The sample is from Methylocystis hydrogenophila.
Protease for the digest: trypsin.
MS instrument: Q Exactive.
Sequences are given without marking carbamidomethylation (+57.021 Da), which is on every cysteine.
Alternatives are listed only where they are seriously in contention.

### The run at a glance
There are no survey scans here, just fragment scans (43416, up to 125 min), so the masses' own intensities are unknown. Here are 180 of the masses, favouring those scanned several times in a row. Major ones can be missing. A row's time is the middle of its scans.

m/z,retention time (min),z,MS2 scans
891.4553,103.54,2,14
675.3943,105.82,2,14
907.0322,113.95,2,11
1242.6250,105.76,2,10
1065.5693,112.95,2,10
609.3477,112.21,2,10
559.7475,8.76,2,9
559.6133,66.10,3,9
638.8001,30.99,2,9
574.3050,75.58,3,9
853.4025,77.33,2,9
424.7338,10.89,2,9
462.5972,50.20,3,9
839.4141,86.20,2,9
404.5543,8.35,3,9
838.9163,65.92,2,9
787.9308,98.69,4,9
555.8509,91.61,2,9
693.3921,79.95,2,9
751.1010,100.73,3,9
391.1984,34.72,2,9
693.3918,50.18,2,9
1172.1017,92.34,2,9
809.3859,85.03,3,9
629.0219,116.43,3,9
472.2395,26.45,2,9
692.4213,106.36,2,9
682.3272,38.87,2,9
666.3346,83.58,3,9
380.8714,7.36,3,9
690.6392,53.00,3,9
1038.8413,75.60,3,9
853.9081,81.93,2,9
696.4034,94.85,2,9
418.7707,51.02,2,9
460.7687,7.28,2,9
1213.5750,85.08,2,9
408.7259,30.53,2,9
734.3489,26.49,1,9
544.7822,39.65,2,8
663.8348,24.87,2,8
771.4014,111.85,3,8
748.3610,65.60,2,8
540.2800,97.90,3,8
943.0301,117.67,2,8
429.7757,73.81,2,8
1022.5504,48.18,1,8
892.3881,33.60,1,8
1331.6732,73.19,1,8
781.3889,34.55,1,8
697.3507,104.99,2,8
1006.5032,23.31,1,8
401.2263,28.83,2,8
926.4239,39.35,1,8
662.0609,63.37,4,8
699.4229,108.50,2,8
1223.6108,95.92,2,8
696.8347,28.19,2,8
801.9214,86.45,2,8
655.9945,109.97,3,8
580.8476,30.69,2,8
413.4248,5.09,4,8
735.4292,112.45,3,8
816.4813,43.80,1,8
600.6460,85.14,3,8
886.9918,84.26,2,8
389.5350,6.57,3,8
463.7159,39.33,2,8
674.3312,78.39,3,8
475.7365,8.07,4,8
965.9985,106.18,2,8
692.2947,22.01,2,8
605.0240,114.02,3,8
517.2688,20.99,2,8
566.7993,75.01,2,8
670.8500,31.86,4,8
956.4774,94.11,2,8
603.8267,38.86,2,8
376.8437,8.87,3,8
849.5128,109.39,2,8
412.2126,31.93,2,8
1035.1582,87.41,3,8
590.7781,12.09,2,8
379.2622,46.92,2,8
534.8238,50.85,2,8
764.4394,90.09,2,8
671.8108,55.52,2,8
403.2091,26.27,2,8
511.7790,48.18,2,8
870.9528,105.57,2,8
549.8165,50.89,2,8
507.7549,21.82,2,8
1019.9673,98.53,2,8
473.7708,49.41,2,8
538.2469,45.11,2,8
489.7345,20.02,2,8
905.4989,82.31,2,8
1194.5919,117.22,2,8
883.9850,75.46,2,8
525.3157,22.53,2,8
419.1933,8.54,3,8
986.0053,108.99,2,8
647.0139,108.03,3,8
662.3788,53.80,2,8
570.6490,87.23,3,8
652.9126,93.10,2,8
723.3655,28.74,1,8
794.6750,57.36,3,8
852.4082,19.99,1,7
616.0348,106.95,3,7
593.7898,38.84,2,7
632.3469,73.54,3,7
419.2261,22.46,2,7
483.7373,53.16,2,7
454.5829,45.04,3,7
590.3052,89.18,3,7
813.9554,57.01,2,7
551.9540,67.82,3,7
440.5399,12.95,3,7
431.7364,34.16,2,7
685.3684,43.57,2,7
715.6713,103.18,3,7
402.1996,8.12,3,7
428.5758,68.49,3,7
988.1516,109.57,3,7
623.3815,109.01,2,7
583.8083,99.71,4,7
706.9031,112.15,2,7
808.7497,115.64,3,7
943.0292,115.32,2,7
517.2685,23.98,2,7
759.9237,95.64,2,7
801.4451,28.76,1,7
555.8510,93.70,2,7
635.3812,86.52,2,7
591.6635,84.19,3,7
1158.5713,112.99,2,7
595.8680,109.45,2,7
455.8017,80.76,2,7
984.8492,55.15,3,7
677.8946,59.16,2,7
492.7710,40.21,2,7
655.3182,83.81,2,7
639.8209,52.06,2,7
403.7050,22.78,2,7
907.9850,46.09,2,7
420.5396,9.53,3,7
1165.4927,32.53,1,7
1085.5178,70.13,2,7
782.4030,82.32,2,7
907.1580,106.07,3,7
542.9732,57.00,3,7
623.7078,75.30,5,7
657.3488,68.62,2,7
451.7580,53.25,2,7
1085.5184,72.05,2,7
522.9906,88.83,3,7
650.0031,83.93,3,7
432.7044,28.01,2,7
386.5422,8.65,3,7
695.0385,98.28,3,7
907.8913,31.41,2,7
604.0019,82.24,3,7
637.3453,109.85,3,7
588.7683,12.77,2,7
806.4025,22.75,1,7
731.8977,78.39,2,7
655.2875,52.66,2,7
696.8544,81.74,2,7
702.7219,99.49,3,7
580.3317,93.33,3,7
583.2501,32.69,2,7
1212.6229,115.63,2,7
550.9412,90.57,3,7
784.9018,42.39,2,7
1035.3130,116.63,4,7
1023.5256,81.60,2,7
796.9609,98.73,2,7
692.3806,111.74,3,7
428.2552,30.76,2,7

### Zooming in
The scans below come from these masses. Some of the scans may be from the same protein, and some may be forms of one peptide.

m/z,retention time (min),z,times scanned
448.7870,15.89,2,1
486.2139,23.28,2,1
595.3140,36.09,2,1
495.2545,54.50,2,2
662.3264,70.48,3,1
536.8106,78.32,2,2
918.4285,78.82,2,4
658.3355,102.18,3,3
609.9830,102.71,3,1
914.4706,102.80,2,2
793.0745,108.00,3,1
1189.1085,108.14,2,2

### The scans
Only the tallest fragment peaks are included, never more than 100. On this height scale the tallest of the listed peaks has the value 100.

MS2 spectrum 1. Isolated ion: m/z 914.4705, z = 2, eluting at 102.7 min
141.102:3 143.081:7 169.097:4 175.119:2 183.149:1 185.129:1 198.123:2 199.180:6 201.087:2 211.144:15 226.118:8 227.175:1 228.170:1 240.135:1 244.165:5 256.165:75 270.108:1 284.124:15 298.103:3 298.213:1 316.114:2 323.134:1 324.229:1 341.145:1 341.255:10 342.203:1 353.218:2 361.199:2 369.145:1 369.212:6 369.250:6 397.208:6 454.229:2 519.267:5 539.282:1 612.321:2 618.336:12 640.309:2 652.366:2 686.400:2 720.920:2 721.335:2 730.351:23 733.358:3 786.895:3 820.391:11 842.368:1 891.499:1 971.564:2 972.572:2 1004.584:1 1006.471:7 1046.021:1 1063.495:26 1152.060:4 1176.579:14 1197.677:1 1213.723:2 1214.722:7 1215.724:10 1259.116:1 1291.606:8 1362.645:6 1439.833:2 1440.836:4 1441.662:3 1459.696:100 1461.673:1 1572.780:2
What each peak is: 175.12: y1, 361.20: y2, 519.27: y4, 618.34: y5, 733.36: y6, 820.39: y7, 1006.47: y8, 1063.50: y9, 1176.58: y10, 1291.61: y11, 1362.65: y12, 1459.70: y13, 730.35: y13^2, 1572.78: y14, 786.90: y14^2, 143.08: b2, 256.17: b3, 369.25: b4, 652.37: b7, 228.17: a3, 341.26: a4, 141.10: internal PA-CO, 169.10: internal PA, 183.15: internal IP-CO, 185.13: internal AL, 199.18: internal LI-CO, 211.14: internal IP, 227.18: internal LI, 284.12: internal PAD, 298.21: internal ALI, 324.23: internal LIP, 397.21: internal IPAD, 454.23: internal PADIG, 640.31: internal PADIGW
Rank 1: AALIPADIGWSDVGTWR 99%
From: mannose-1-phosphate guanylyltransferase (F7D13_09110, A0ABX6EJ66, Methylocystis rosea)

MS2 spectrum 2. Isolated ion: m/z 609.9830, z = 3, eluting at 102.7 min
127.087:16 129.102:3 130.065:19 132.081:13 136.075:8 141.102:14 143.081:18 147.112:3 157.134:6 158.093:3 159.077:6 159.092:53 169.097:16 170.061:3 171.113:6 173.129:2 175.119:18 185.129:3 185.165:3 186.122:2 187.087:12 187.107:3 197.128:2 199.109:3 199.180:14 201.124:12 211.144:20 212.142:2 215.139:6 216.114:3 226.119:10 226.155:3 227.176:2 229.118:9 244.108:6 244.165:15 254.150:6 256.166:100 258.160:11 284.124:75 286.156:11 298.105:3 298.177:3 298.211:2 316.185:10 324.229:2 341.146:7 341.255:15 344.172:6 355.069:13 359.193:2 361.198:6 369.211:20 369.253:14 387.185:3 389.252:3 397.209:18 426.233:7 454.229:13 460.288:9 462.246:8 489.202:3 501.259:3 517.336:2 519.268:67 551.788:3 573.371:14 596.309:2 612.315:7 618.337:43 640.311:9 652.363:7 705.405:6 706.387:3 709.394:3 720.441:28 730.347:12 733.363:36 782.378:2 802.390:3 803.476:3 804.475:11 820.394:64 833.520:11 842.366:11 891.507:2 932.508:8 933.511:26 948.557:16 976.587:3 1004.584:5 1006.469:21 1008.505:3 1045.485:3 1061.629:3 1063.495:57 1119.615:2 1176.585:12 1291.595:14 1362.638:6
Same neutral mass as scan 1, at another charge and at about the same time. Shared peaks include scan 1's y6, y7, y8, y9, y10, y11, y12 and y13^2.
What each peak is: 175.12: y1, 361.20: y2, 462.25: y3, 519.27: y4, 618.34: y5, 733.36: y6, 820.39: y7, 1006.47: y8, 1063.50: y9, 1176.59: y10, 1291.60: y11, 1362.64: y12, 730.35: y13^2, 143.08: b2, 256.17: b3, 369.25: b4, 652.36: b7, 158.09: y1-NH3, 344.17: y2-NH3, 501.26: y4-H2O, 802.39: y7-H2O, 1045.49: y9-H2O, 341.26: a4, 141.10: internal PA-CO, 157.13: internal AL-CO, 169.10: internal PA, 171.11: internal IG, 185.13: internal AL, 199.18: internal LI-CO, 201.12: internal DI-CO, 211.14: internal IP, 216.11: internal GW-CO, 227.18: internal LI, 229.12: internal DI, 244.11: internal GW, 284.12: internal PAD, 298.21: internal ALI, 324.23: internal LIP, 397.21: internal IPAD, 454.23: internal PADIG, 640.31: internal PADIGW, 159.09: W immonium
Rank 1: AALIPADIGWSDVGTWR 99%
From: mannose-1-phosphate guanylyltransferase (F7D13_09110, A0ABX6EJ66, Methylocystis rosea)
Another precursor seems to contribute: ASLDLFIATLR, 2+, precursor 610.36. Ions: 159.08: b2, 387.19: b4, 389.25: y3, 460.29: y4, 573.37: y5, 720.44: y6, 833.52: y7, 932.51: b9, 948.56: y8, 1061.63: y9

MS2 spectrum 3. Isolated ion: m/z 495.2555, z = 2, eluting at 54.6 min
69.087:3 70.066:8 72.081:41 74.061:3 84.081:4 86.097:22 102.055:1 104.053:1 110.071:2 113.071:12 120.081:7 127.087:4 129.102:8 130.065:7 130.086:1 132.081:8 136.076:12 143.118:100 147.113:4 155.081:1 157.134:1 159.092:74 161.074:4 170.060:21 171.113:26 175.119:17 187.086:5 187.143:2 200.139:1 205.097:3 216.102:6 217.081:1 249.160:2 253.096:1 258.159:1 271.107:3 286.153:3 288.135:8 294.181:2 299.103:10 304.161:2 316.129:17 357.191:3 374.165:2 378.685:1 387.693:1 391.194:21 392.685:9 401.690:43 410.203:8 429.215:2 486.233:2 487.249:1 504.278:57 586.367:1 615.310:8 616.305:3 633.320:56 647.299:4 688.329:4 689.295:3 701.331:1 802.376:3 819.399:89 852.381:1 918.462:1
What each peak is: 175.12: y1, 304.16: y2, 391.19: y3, 504.28: y4, 633.32: y5, 819.40: y6, 410.20: y6^2, 918.46: y7, 171.11: b2, 357.19: b3, 486.23: b4, 286.15: y2-H2O, 374.17: y3-NH3, 487.25: y4-NH3, 615.31: y5-H2O, 802.38: y6-NH3, 401.69: y6-NH3^2, 143.12: a2, 217.08: internal SE, 288.14: internal WE-CO, 316.13: internal WE, 429.22: internal WEL, 72.08: V immonium, 86.10: L/I immonium, 102.06: E immonium, 159.09: W immonium
Rank 1: AVWELSER 99%
From: a variant or close relative of mannose-1-phosphate guanylyltransferase (F7D13_09110, A0ABX6EJ66, Methylocystis rosea)

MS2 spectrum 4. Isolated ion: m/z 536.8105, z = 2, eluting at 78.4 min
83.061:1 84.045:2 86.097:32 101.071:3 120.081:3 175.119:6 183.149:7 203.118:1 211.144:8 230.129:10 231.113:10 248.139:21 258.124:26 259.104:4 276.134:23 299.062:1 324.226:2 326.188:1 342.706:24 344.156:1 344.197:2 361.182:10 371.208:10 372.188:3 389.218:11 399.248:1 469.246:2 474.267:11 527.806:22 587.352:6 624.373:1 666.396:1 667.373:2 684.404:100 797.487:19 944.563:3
What each peak is: none
Rank 1: unknown

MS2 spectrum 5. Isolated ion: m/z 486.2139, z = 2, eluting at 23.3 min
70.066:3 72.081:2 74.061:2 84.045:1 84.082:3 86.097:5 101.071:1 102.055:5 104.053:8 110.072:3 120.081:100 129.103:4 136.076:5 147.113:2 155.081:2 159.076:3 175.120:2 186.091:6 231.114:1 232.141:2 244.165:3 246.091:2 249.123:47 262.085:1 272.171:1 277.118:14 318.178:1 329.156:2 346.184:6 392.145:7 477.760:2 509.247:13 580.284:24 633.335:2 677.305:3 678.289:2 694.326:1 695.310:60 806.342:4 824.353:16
What each peak is: 232.14: y2, 346.18: y3, 509.25: y4, 580.28: y5, 695.31: y6, 824.35: y7, 277.12: b2, 392.15: b3, 329.16: y3-NH3, 677.31: y6-H2O, 678.29: y6-NH3, 806.34: y7-H2O, 249.12: a2, 84.05: E-H2O immonium, 102.06: E immonium, 120.08: F immonium, 136.08: Y immonium
Rank 1: FEDAYNRG 99%
From: mannose-1-phosphate guanylyltransferase (F7D13_09110, A0ABX6EJ66, Methylocystis rosea)

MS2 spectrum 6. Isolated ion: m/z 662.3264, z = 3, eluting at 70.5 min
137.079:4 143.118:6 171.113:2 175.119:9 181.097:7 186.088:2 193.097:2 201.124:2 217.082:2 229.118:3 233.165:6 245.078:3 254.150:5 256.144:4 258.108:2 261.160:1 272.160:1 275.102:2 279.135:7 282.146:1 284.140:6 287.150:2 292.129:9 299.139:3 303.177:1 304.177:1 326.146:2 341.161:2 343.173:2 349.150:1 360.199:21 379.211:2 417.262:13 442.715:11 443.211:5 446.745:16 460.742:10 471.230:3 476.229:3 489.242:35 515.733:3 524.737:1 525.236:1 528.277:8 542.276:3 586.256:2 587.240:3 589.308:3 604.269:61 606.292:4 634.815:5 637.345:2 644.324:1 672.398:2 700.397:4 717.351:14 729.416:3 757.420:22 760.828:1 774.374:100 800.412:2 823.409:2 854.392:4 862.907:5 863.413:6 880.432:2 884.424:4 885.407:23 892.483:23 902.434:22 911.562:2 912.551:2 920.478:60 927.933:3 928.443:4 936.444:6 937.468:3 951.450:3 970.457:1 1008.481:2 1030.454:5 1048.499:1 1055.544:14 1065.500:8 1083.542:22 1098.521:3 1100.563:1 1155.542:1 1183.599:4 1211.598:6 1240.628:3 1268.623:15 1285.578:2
What each peak is: 175.12: y1, 303.18: y2, 360.20: y3, 489.24: y4, 604.27: y5, 717.35: y6, 774.37: y7, 902.43: y8, 1065.50: y9, 1285.58: y11, 862.91: y14^2, 936.44: y15^2, 261.16: b2, 417.26: b3, 700.40: b5, 757.42: b6, 379.21: b6^2, 920.48: b7, 460.74: b7^2, 1083.54: b8, 542.28: b8^2, 1211.60: b9, 1268.62: b10, 634.82: b10^2, 343.17: y3-NH3, 471.23: y4-H2O, 586.26: y5-H2O, 587.24: y5-NH3, 884.42: y8-H2O, 885.41: y8-NH3, 442.72: y8-H2O^2, 443.21: y8-NH3^2, 524.74: y9-NH3^2, 854.39: y14-NH3^2, 927.93: y15-NH3^2, 233.17: a2, 672.40: a5, 729.42: a6, 892.48: a7, 1055.54: a8, 1183.60: a9, 1240.63: a10, 143.12: internal GI-CO, 171.11: internal GI, 186.09: internal QG, 201.12: internal ID-CO, 217.08: internal DE-CO, 229.12: internal ID, 245.08: internal DE, 256.14: internal PW-CO, 284.14: internal PW, 292.13: internal YQ, 304.18: internal FR, 341.16: internal PWG, 349.15: internal YQG, 525.24: y9-NH3^2 13C, 863.41: y14^2 13C, 928.44: y15-NH3^2 13C
Rank 1: IFRPWGYYQGIDEGQR 99%
From: mannose-1-phosphate guanylyltransferase (F7D13_09110, A0ABX6EJ66, Methylocystis rosea)

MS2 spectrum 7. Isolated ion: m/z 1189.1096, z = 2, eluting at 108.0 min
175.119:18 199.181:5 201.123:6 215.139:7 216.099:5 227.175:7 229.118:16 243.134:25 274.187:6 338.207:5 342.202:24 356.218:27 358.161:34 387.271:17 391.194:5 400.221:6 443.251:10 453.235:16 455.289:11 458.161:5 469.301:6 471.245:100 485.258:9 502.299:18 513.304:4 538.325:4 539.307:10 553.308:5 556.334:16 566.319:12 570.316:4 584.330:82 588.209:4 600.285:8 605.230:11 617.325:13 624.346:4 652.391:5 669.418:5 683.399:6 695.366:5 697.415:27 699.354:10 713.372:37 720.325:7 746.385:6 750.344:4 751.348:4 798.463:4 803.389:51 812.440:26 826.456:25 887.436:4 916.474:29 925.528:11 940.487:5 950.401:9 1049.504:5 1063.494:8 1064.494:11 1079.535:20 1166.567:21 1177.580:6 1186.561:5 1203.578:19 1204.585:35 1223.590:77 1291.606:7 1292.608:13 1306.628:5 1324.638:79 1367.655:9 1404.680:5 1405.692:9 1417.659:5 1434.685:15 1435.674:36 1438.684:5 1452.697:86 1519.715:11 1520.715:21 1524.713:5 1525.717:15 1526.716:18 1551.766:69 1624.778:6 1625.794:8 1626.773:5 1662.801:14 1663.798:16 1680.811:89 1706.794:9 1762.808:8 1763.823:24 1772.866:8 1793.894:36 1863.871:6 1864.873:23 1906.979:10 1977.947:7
What each peak is: 175.12: y1, 274.19: y2, 387.27: y3, 502.30: y4, 617.33: y5, 803.39: y7, 916.47: y8, 1079.54: y9, 1166.57: y10, 1223.59: y11, 1324.64: y12, 1452.70: y13, 1551.77: y14, 1680.81: y15, 1793.89: y16, 1906.98: y17, 229.12: b2, 342.20: b3, 471.25: b4, 584.33: b5, 697.42: b6, 826.46: b7, 925.53: b8, 1306.63: y12-H2O, 1434.69: y13-H2O, 1435.67: y13-NH3, 1662.80: y15-H2O, 453.24: b4-H2O, 566.32: b5-H2O, 201.12: a2, 443.25: a4, 556.33: a5, 669.42: a6, 798.46: a7, 199.18: internal LI-CO, 215.14: internal LE-CO, 227.18: internal LI, 243.13: internal LE, 338.21: internal LEL-H2O, 356.22: internal LEL, 358.16: internal DLE, 455.29: internal LIEV, 469.30: internal LELI, 485.26: internal ELIE, 1663.80: y15-H2O 13C
Rank 1: IDLELIEVQTGSYLGEDDIVR 99%
From: mannose-1-phosphate guanylyltransferase (F7D13_09110, A0ABX6EJ66, Methylocystis rosea)

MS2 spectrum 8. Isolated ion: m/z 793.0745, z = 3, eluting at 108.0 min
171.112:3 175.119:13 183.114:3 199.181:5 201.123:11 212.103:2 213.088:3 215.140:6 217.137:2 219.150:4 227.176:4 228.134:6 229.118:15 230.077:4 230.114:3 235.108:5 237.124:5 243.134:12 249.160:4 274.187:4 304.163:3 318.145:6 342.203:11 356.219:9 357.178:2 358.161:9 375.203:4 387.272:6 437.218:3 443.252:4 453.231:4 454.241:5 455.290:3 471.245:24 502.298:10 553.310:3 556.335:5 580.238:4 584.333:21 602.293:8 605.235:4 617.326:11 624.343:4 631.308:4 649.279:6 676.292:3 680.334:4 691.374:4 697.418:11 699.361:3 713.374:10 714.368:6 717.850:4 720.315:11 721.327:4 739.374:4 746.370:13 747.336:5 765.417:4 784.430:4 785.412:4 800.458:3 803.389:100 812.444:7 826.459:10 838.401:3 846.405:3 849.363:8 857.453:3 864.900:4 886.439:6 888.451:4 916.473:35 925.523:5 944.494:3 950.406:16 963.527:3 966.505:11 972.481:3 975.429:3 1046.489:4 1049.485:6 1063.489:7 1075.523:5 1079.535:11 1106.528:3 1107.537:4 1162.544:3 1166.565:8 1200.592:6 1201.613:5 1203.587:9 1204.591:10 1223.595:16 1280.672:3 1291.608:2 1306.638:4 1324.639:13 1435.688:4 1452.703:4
The same neutral mass as scan 7, at another charge and at about the same time. Shared peaks include that scan's y5, y7, y8, y9, y10, y11, y12 and y13.
What each peak is: 175.12: y1, 274.19: y2, 387.27: y3, 502.30: y4, 617.33: y5, 746.37: y6, 803.39: y7, 916.47: y8, 1079.54: y9, 1166.57: y10, 1223.60: y11, 1324.64: y12, 1452.70: y13, 229.12: b2, 342.20: b3, 471.25: b4, 584.33: b5, 697.42: b6, 826.46: b7, 925.52: b8, 1306.64: y12-H2O, 717.85: y13-H2O^2, 888.45: y16-H2O^2, 453.23: b4-H2O, 1280.67: b12-H2O, 201.12: a2, 443.25: a4, 556.34: a5, 171.11: internal LG, 199.18: internal LI-CO, 212.10: internal QT-H2O, 215.14: internal LE-CO, 227.18: internal LI, 228.13: internal VQ, 230.11: internal QT, 243.13: internal LE, 356.22: internal LEL, 357.18: internal EVQ, 358.16: internal DLE, 455.29: internal LIEV
Rank 1: IDLELIEVQTGSYLGEDDIVR 99%
From: mannose-1-phosphate guanylyltransferase (F7D13_09110, A0ABX6EJ66, Methylocystis rosea)

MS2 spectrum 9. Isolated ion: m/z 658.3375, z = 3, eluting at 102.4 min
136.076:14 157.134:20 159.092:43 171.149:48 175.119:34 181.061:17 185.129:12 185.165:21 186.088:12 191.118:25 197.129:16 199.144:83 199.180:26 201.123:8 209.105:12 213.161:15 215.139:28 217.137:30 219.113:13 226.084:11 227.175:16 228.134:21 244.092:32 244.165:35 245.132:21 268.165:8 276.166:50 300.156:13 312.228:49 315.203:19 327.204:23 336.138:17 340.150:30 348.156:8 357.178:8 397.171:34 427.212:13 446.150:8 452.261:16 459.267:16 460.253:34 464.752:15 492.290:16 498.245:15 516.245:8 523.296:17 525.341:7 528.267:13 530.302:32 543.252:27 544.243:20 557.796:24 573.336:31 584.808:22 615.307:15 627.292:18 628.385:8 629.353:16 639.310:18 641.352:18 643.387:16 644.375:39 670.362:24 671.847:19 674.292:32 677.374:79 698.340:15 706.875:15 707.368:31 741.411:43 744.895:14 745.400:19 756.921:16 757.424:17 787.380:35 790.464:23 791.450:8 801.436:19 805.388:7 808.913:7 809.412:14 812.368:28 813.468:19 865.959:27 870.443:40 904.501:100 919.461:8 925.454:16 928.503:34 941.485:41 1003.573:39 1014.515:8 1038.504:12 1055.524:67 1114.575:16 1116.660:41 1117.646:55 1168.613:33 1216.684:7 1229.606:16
What each peak is: 244.17: y2, 315.20: y3, 452.26: y4, 523.30: y5, 670.36: y6, 741.41: y7, 870.44: y8, 941.49: y9, 1055.52: y10, 528.27: y10^2, 1168.61: y11, 584.81: y11^2, 641.35: y12^2, 706.88: y13^2, 808.91: y15^2, 244.09: b2, 357.18: b3, 805.39: b7, 427.21: y8-NH3^2, 1038.50: y10-NH3, 226.08: b2-H2O, 340.15: b3-NH3, 397.17: b4-NH3, 543.25: b5-H2O, 544.24: b5-NH3, 674.29: b6-H2O, 787.38: b7-H2O, 1014.52: b9-H2O, 336.14: internal GFM, 348.16: internal EAF, 809.41: y15^2 13C
Rank 1: QDLGFMILNAEAFAHAPK 99%
From: mannose-1-phosphate guanylyltransferase (F7D13_09110, A0ABX6EJ66, Methylocystis rosea)
Another precursor seems to contribute: VVLVNIFAGINR, 2+, precursor 657.90. Ions: 175.12: y1, 199.14: b2, 312.23: b3, 459.27: y4, 525.34: b5, 530.30: y5, 677.37: y6, 904.50: y8, 1003.57: y9

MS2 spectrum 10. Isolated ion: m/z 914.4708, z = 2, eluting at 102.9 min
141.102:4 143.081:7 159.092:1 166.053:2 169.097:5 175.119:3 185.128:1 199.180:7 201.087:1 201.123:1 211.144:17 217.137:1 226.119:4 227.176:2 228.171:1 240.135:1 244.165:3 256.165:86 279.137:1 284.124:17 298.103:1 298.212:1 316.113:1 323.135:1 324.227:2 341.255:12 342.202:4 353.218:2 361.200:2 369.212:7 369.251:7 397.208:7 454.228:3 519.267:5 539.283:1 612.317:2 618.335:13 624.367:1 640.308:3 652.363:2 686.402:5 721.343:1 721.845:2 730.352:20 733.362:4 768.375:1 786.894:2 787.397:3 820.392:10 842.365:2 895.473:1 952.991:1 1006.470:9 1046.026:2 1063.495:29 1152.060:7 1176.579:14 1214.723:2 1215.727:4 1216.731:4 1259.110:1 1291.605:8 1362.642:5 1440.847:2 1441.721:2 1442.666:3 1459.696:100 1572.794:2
Same neutral mass as scan 2, at another charge and at about the same time. Shared peaks include that scan's y6, y7, y8, y9, y10, y11, y12 and y13^2.
What each peak is: 175.12: y1, 361.20: y2, 519.27: y4, 618.34: y5, 733.36: y6, 820.39: y7, 1006.47: y8, 1063.50: y9, 1176.58: y10, 1291.61: y11, 1362.64: y12, 1459.70: y13, 730.35: y13^2, 786.89: y14^2, 143.08: b2, 256.17: b3, 369.25: b4, 652.36: b7, 1442.67: y13-NH3, 721.34: y13-H2O^2, 721.85: y13-NH3^2, 228.17: a3, 341.26: a4, 624.37: a7, 141.10: internal PA-CO, 169.10: internal PA, 185.13: internal AL, 199.18: internal LI-CO, 211.14: internal IP, 227.18: internal LI, 284.12: internal PAD, 298.21: internal ALI, 324.23: internal LIP, 397.21: internal IPAD, 454.23: internal PADIG, 640.31: internal PADIGW, 159.09: W immonium, 787.40: y14^2 13C
Rank 1: AALIPADIGWSDVGTWR 99%
From: mannose-1-phosphate guanylyltransferase (F7D13_09110, A0ABX6EJ66, Methylocystis rosea)

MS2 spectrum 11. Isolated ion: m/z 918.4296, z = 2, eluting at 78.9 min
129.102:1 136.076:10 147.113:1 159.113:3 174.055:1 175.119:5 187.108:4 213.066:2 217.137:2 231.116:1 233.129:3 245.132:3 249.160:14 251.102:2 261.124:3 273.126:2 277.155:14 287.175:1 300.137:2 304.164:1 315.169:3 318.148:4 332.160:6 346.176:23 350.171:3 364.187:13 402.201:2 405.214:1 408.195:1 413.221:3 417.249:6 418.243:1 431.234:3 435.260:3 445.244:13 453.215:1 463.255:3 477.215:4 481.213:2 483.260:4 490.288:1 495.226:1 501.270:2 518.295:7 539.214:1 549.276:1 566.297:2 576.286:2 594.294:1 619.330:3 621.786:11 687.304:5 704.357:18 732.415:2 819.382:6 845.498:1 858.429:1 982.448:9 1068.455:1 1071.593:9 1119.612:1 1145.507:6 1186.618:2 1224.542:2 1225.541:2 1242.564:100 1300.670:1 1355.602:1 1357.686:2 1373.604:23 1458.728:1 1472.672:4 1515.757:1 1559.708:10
What each peak is: none
Rank 1: none found

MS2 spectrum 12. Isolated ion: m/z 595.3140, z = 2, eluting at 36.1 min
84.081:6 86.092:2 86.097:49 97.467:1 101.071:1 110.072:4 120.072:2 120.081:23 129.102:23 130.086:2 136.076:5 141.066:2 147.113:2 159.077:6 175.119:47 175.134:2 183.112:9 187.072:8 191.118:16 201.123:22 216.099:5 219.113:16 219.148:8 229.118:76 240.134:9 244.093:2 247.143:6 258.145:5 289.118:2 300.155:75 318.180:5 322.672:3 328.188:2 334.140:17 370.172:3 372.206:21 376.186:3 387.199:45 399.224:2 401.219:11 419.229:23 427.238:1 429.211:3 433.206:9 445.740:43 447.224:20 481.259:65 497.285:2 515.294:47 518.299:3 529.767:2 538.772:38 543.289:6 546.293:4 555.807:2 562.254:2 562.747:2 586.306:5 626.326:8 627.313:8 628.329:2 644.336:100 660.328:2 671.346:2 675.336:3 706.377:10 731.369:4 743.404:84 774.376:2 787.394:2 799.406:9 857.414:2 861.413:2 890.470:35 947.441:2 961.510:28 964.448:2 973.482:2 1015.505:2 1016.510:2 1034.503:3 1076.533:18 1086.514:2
What each peak is: 175.12: y1, 387.20: y3, 515.29: y4, 644.34: y5, 322.67: y5^2, 743.40: y6, 372.21: y6^2, 890.47: y7, 445.74: y7^2, 961.51: y8, 481.26: y8^2, 1076.53: y9, 538.77: y9^2, 229.12: b2, 300.16: b3, 447.22: b4, 546.29: b5, 675.34: b6, 1015.51: b9, 370.17: y3-NH3, 497.29: y4-H2O, 626.33: y5-H2O, 627.31: y5-NH3, 529.77: y9-H2O^2, 429.21: b4-H2O, 201.12: a2, 419.23: a4, 518.30: a5, 586.31: prec-H2O^2, 159.08: internal DA-CO, 187.07: internal DA, 191.12: internal AF-CO, 219.11: internal AF, 219.15: internal FV-CO, 240.13: internal EK-H2O, 247.14: internal FV, 258.15: internal EK, 318.18: internal AFV, 334.14: internal DAF, 376.19: internal FVE, 433.21: internal DAFV, 84.08: K-NH3 immonium, 86.10: L/I immonium, 120.08: F immonium, 1016.51: b9 13C
Rank 1: LDAFVEKPDR 99%
From: mannose-1-phosphate guanylyltransferase (F7D13_09110, A0ABX6EJ66, Methylocystis rosea)

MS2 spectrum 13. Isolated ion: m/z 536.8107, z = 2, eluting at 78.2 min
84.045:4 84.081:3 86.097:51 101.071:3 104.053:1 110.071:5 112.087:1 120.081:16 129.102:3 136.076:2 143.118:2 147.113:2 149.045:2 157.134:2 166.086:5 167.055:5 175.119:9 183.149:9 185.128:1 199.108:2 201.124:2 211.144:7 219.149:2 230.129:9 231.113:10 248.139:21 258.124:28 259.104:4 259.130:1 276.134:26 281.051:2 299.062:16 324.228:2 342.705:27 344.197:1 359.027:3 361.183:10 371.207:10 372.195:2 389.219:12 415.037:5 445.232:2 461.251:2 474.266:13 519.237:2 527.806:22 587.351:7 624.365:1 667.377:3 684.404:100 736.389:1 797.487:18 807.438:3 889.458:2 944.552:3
What each peak is: 175.12: y1, 474.27: y4, 587.35: y5, 684.40: y6, 342.71: y6^2, 797.49: y7, 944.55: y8, 276.13: b2, 389.22: b3, 667.38: y6-NH3, 258.12: b2-H2O, 259.10: b2-NH3, 371.21: b3-H2O, 372.20: b3-NH3, 101.07: a1, 248.14: a2, 527.81: prec-H2O^2, 183.15: internal IP-CO, 211.14: internal IP, 324.23: internal IPL, 84.05: Q-NH3 immonium, 86.10: L/I immonium, 112.09: R-NH3 immonium, 120.08: F immonium
Rank 1: QFIPLVGE[+14.0157]R 35%; or something unlisted 65%
From: mannose-1-phosphate guanylyltransferase (F7D13_09110, A0ABX6EJ66, Methylocystis rosea), if the peptide is right

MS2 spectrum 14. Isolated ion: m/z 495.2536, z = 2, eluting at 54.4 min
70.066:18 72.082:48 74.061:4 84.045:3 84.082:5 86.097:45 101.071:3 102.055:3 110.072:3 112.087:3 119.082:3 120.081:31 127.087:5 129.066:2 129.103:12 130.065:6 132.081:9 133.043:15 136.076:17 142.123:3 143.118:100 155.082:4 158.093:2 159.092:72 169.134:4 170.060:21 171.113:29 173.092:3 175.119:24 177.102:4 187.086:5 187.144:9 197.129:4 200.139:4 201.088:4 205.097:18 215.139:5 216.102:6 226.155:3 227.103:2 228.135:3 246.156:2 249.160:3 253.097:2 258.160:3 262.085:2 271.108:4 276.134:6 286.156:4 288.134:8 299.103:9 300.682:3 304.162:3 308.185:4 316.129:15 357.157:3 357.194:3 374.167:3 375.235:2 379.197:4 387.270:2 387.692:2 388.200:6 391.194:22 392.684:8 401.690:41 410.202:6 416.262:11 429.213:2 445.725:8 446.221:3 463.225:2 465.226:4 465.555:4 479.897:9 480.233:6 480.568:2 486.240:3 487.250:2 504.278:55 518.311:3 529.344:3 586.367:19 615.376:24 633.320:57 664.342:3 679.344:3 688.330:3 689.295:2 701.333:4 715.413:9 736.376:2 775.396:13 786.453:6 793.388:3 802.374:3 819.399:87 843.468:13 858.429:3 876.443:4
Same precursor as scan 3 and at about the same time. Recurring here: scan 3's b4, y1, y2, y3, y4, y5, y6 and y6^2.
What each peak is: 175.12: y1, 304.16: y2, 391.19: y3, 504.28: y4, 633.32: y5, 819.40: y6, 410.20: y6^2, 171.11: b2, 357.19: b3, 486.24: b4, 158.09: y1-NH3, 374.17: y3-NH3, 487.25: y4-NH3, 802.37: y6-NH3, 401.69: y6-NH3^2, 143.12: a2, 258.16: internal VW-CO, 286.16: internal VW, 288.13: internal WE-CO, 316.13: internal WE, 429.21: internal WEL, 72.08: V immonium, 84.05: E-H2O immonium, 86.10: L/I immonium, 102.06: E immonium, 112.09: R-NH3 immonium, 159.09: W immonium
Rank 1: AVWELSER 99%
From: a variant or close relative of mannose-1-phosphate guanylyltransferase (F7D13_09110, A0ABX6EJ66, Methylocystis rosea)
Another precursor seems to contribute: LTCPMVLR, 2+, precursor 495.27. Ions: 215.14: b2, 387.27: y3, 518.31: y4, 775.40: y6, 876.44: y7

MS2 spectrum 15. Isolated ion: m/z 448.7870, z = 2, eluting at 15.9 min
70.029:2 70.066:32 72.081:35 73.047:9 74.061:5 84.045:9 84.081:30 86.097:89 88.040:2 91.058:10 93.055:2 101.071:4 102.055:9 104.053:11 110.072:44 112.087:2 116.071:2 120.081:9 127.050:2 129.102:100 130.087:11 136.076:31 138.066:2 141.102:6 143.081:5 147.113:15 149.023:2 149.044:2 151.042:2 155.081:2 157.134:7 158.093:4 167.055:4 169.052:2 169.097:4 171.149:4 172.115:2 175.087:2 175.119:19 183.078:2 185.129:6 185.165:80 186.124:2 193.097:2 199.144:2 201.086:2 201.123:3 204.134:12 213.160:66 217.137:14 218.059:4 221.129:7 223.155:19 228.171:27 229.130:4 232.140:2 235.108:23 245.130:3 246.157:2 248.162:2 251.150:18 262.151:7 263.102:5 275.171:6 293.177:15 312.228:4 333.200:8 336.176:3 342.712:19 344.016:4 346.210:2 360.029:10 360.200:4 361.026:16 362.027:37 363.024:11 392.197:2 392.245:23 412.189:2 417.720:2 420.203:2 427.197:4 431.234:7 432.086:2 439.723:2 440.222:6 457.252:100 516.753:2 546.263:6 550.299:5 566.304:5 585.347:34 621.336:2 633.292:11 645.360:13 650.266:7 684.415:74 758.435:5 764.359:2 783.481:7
What each peak is: 175.12: y1, 360.20: y3, 457.25: y4, 229.13: y4^2, 585.35: y5, 293.18: y5^2, 684.42: y6, 342.71: y6^2, 783.48: y7, 392.25: y7^2, 213.16: b2, 312.23: b3, 158.09: y1-NH3, 440.22: y4-NH3, 185.17: a2, 155.08: internal PG, 171.15: internal VV-CO, 199.14: internal VV, 228.17: internal VK, 70.07: P immonium, 72.08: V immonium, 84.05: Q-NH3 immonium, 84.08: K-NH3 immonium, 86.10: L/I immonium, 101.07: Q immonium, 112.09: R-NH3 immonium
Rank 1: IVVKPGQR 99%
From: mannose-1-phosphate guanylyltransferase (F7D13_09110, A0ABX6EJ66, Methylocystis rosea)
Another precursor seems to contribute: HLAEVAAGK, 2+, precursor 448.25. Ions: 147.11: y1, 204.13: y2, 251.15: b2, 275.17: y3, 346.21: y4, 550.30: b5, 621.34: b6, 645.36: y7

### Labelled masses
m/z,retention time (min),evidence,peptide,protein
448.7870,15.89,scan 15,IVVKPGQR,mannose-1-phosphate guanylyltransferase (A0ABX6EJ66)
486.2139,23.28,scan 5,FEDAYNRG,mannose-1-phosphate guanylyltransferase (A0ABX6EJ66)
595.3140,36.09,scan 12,LDAFVEKPDR,mannose-1-phosphate guanylyltransferase (A0ABX6EJ66)
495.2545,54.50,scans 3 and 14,AVWELSER,a variant or close relative of mannose-1-phosphate guanylyltransferase (A0ABX6EJ66)
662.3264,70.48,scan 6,IFRPWGYYQGIDEGQR,mannose-1-phosphate guanylyltransferase (A0ABX6EJ66)
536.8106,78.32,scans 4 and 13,QFIPLVGE[+14.0157]R (only a guess),"mannose-1-phosphate guanylyltransferase (A0ABX6EJ66), if the peptide is right"
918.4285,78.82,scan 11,no label,-
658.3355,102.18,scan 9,QDLGFMILNAEAFAHAPK,mannose-1-phosphate guanylyltransferase (A0ABX6EJ66)
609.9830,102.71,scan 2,AALIPADIGWSDVGTWR,mannose-1-phosphate guanylyltransferase (A0ABX6EJ66)
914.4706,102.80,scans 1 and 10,AALIPADIGWSDVGTWR,mannose-1-phosphate guanylyltransferase (A0ABX6EJ66)
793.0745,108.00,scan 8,IDLELIEVQTGSYLGEDDIVR,mannose-1-phosphate guanylyltransferase (A0ABX6EJ66)
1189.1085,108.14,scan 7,IDLELIEVQTGSYLGEDDIVR,mannose-1-phosphate guanylyltransferase (A0ABX6EJ66)

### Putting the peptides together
- Scans 1, 2, 3, 5, 6, 7, 8, 9, 10, 12, 14 and 15: 8 peptides of mannose-1-phosphate guanylyltransferase (F7D13_09110, A0ABX6EJ66, Methylocystis rosea) or of its close relatives. Scan 13 may belong here too.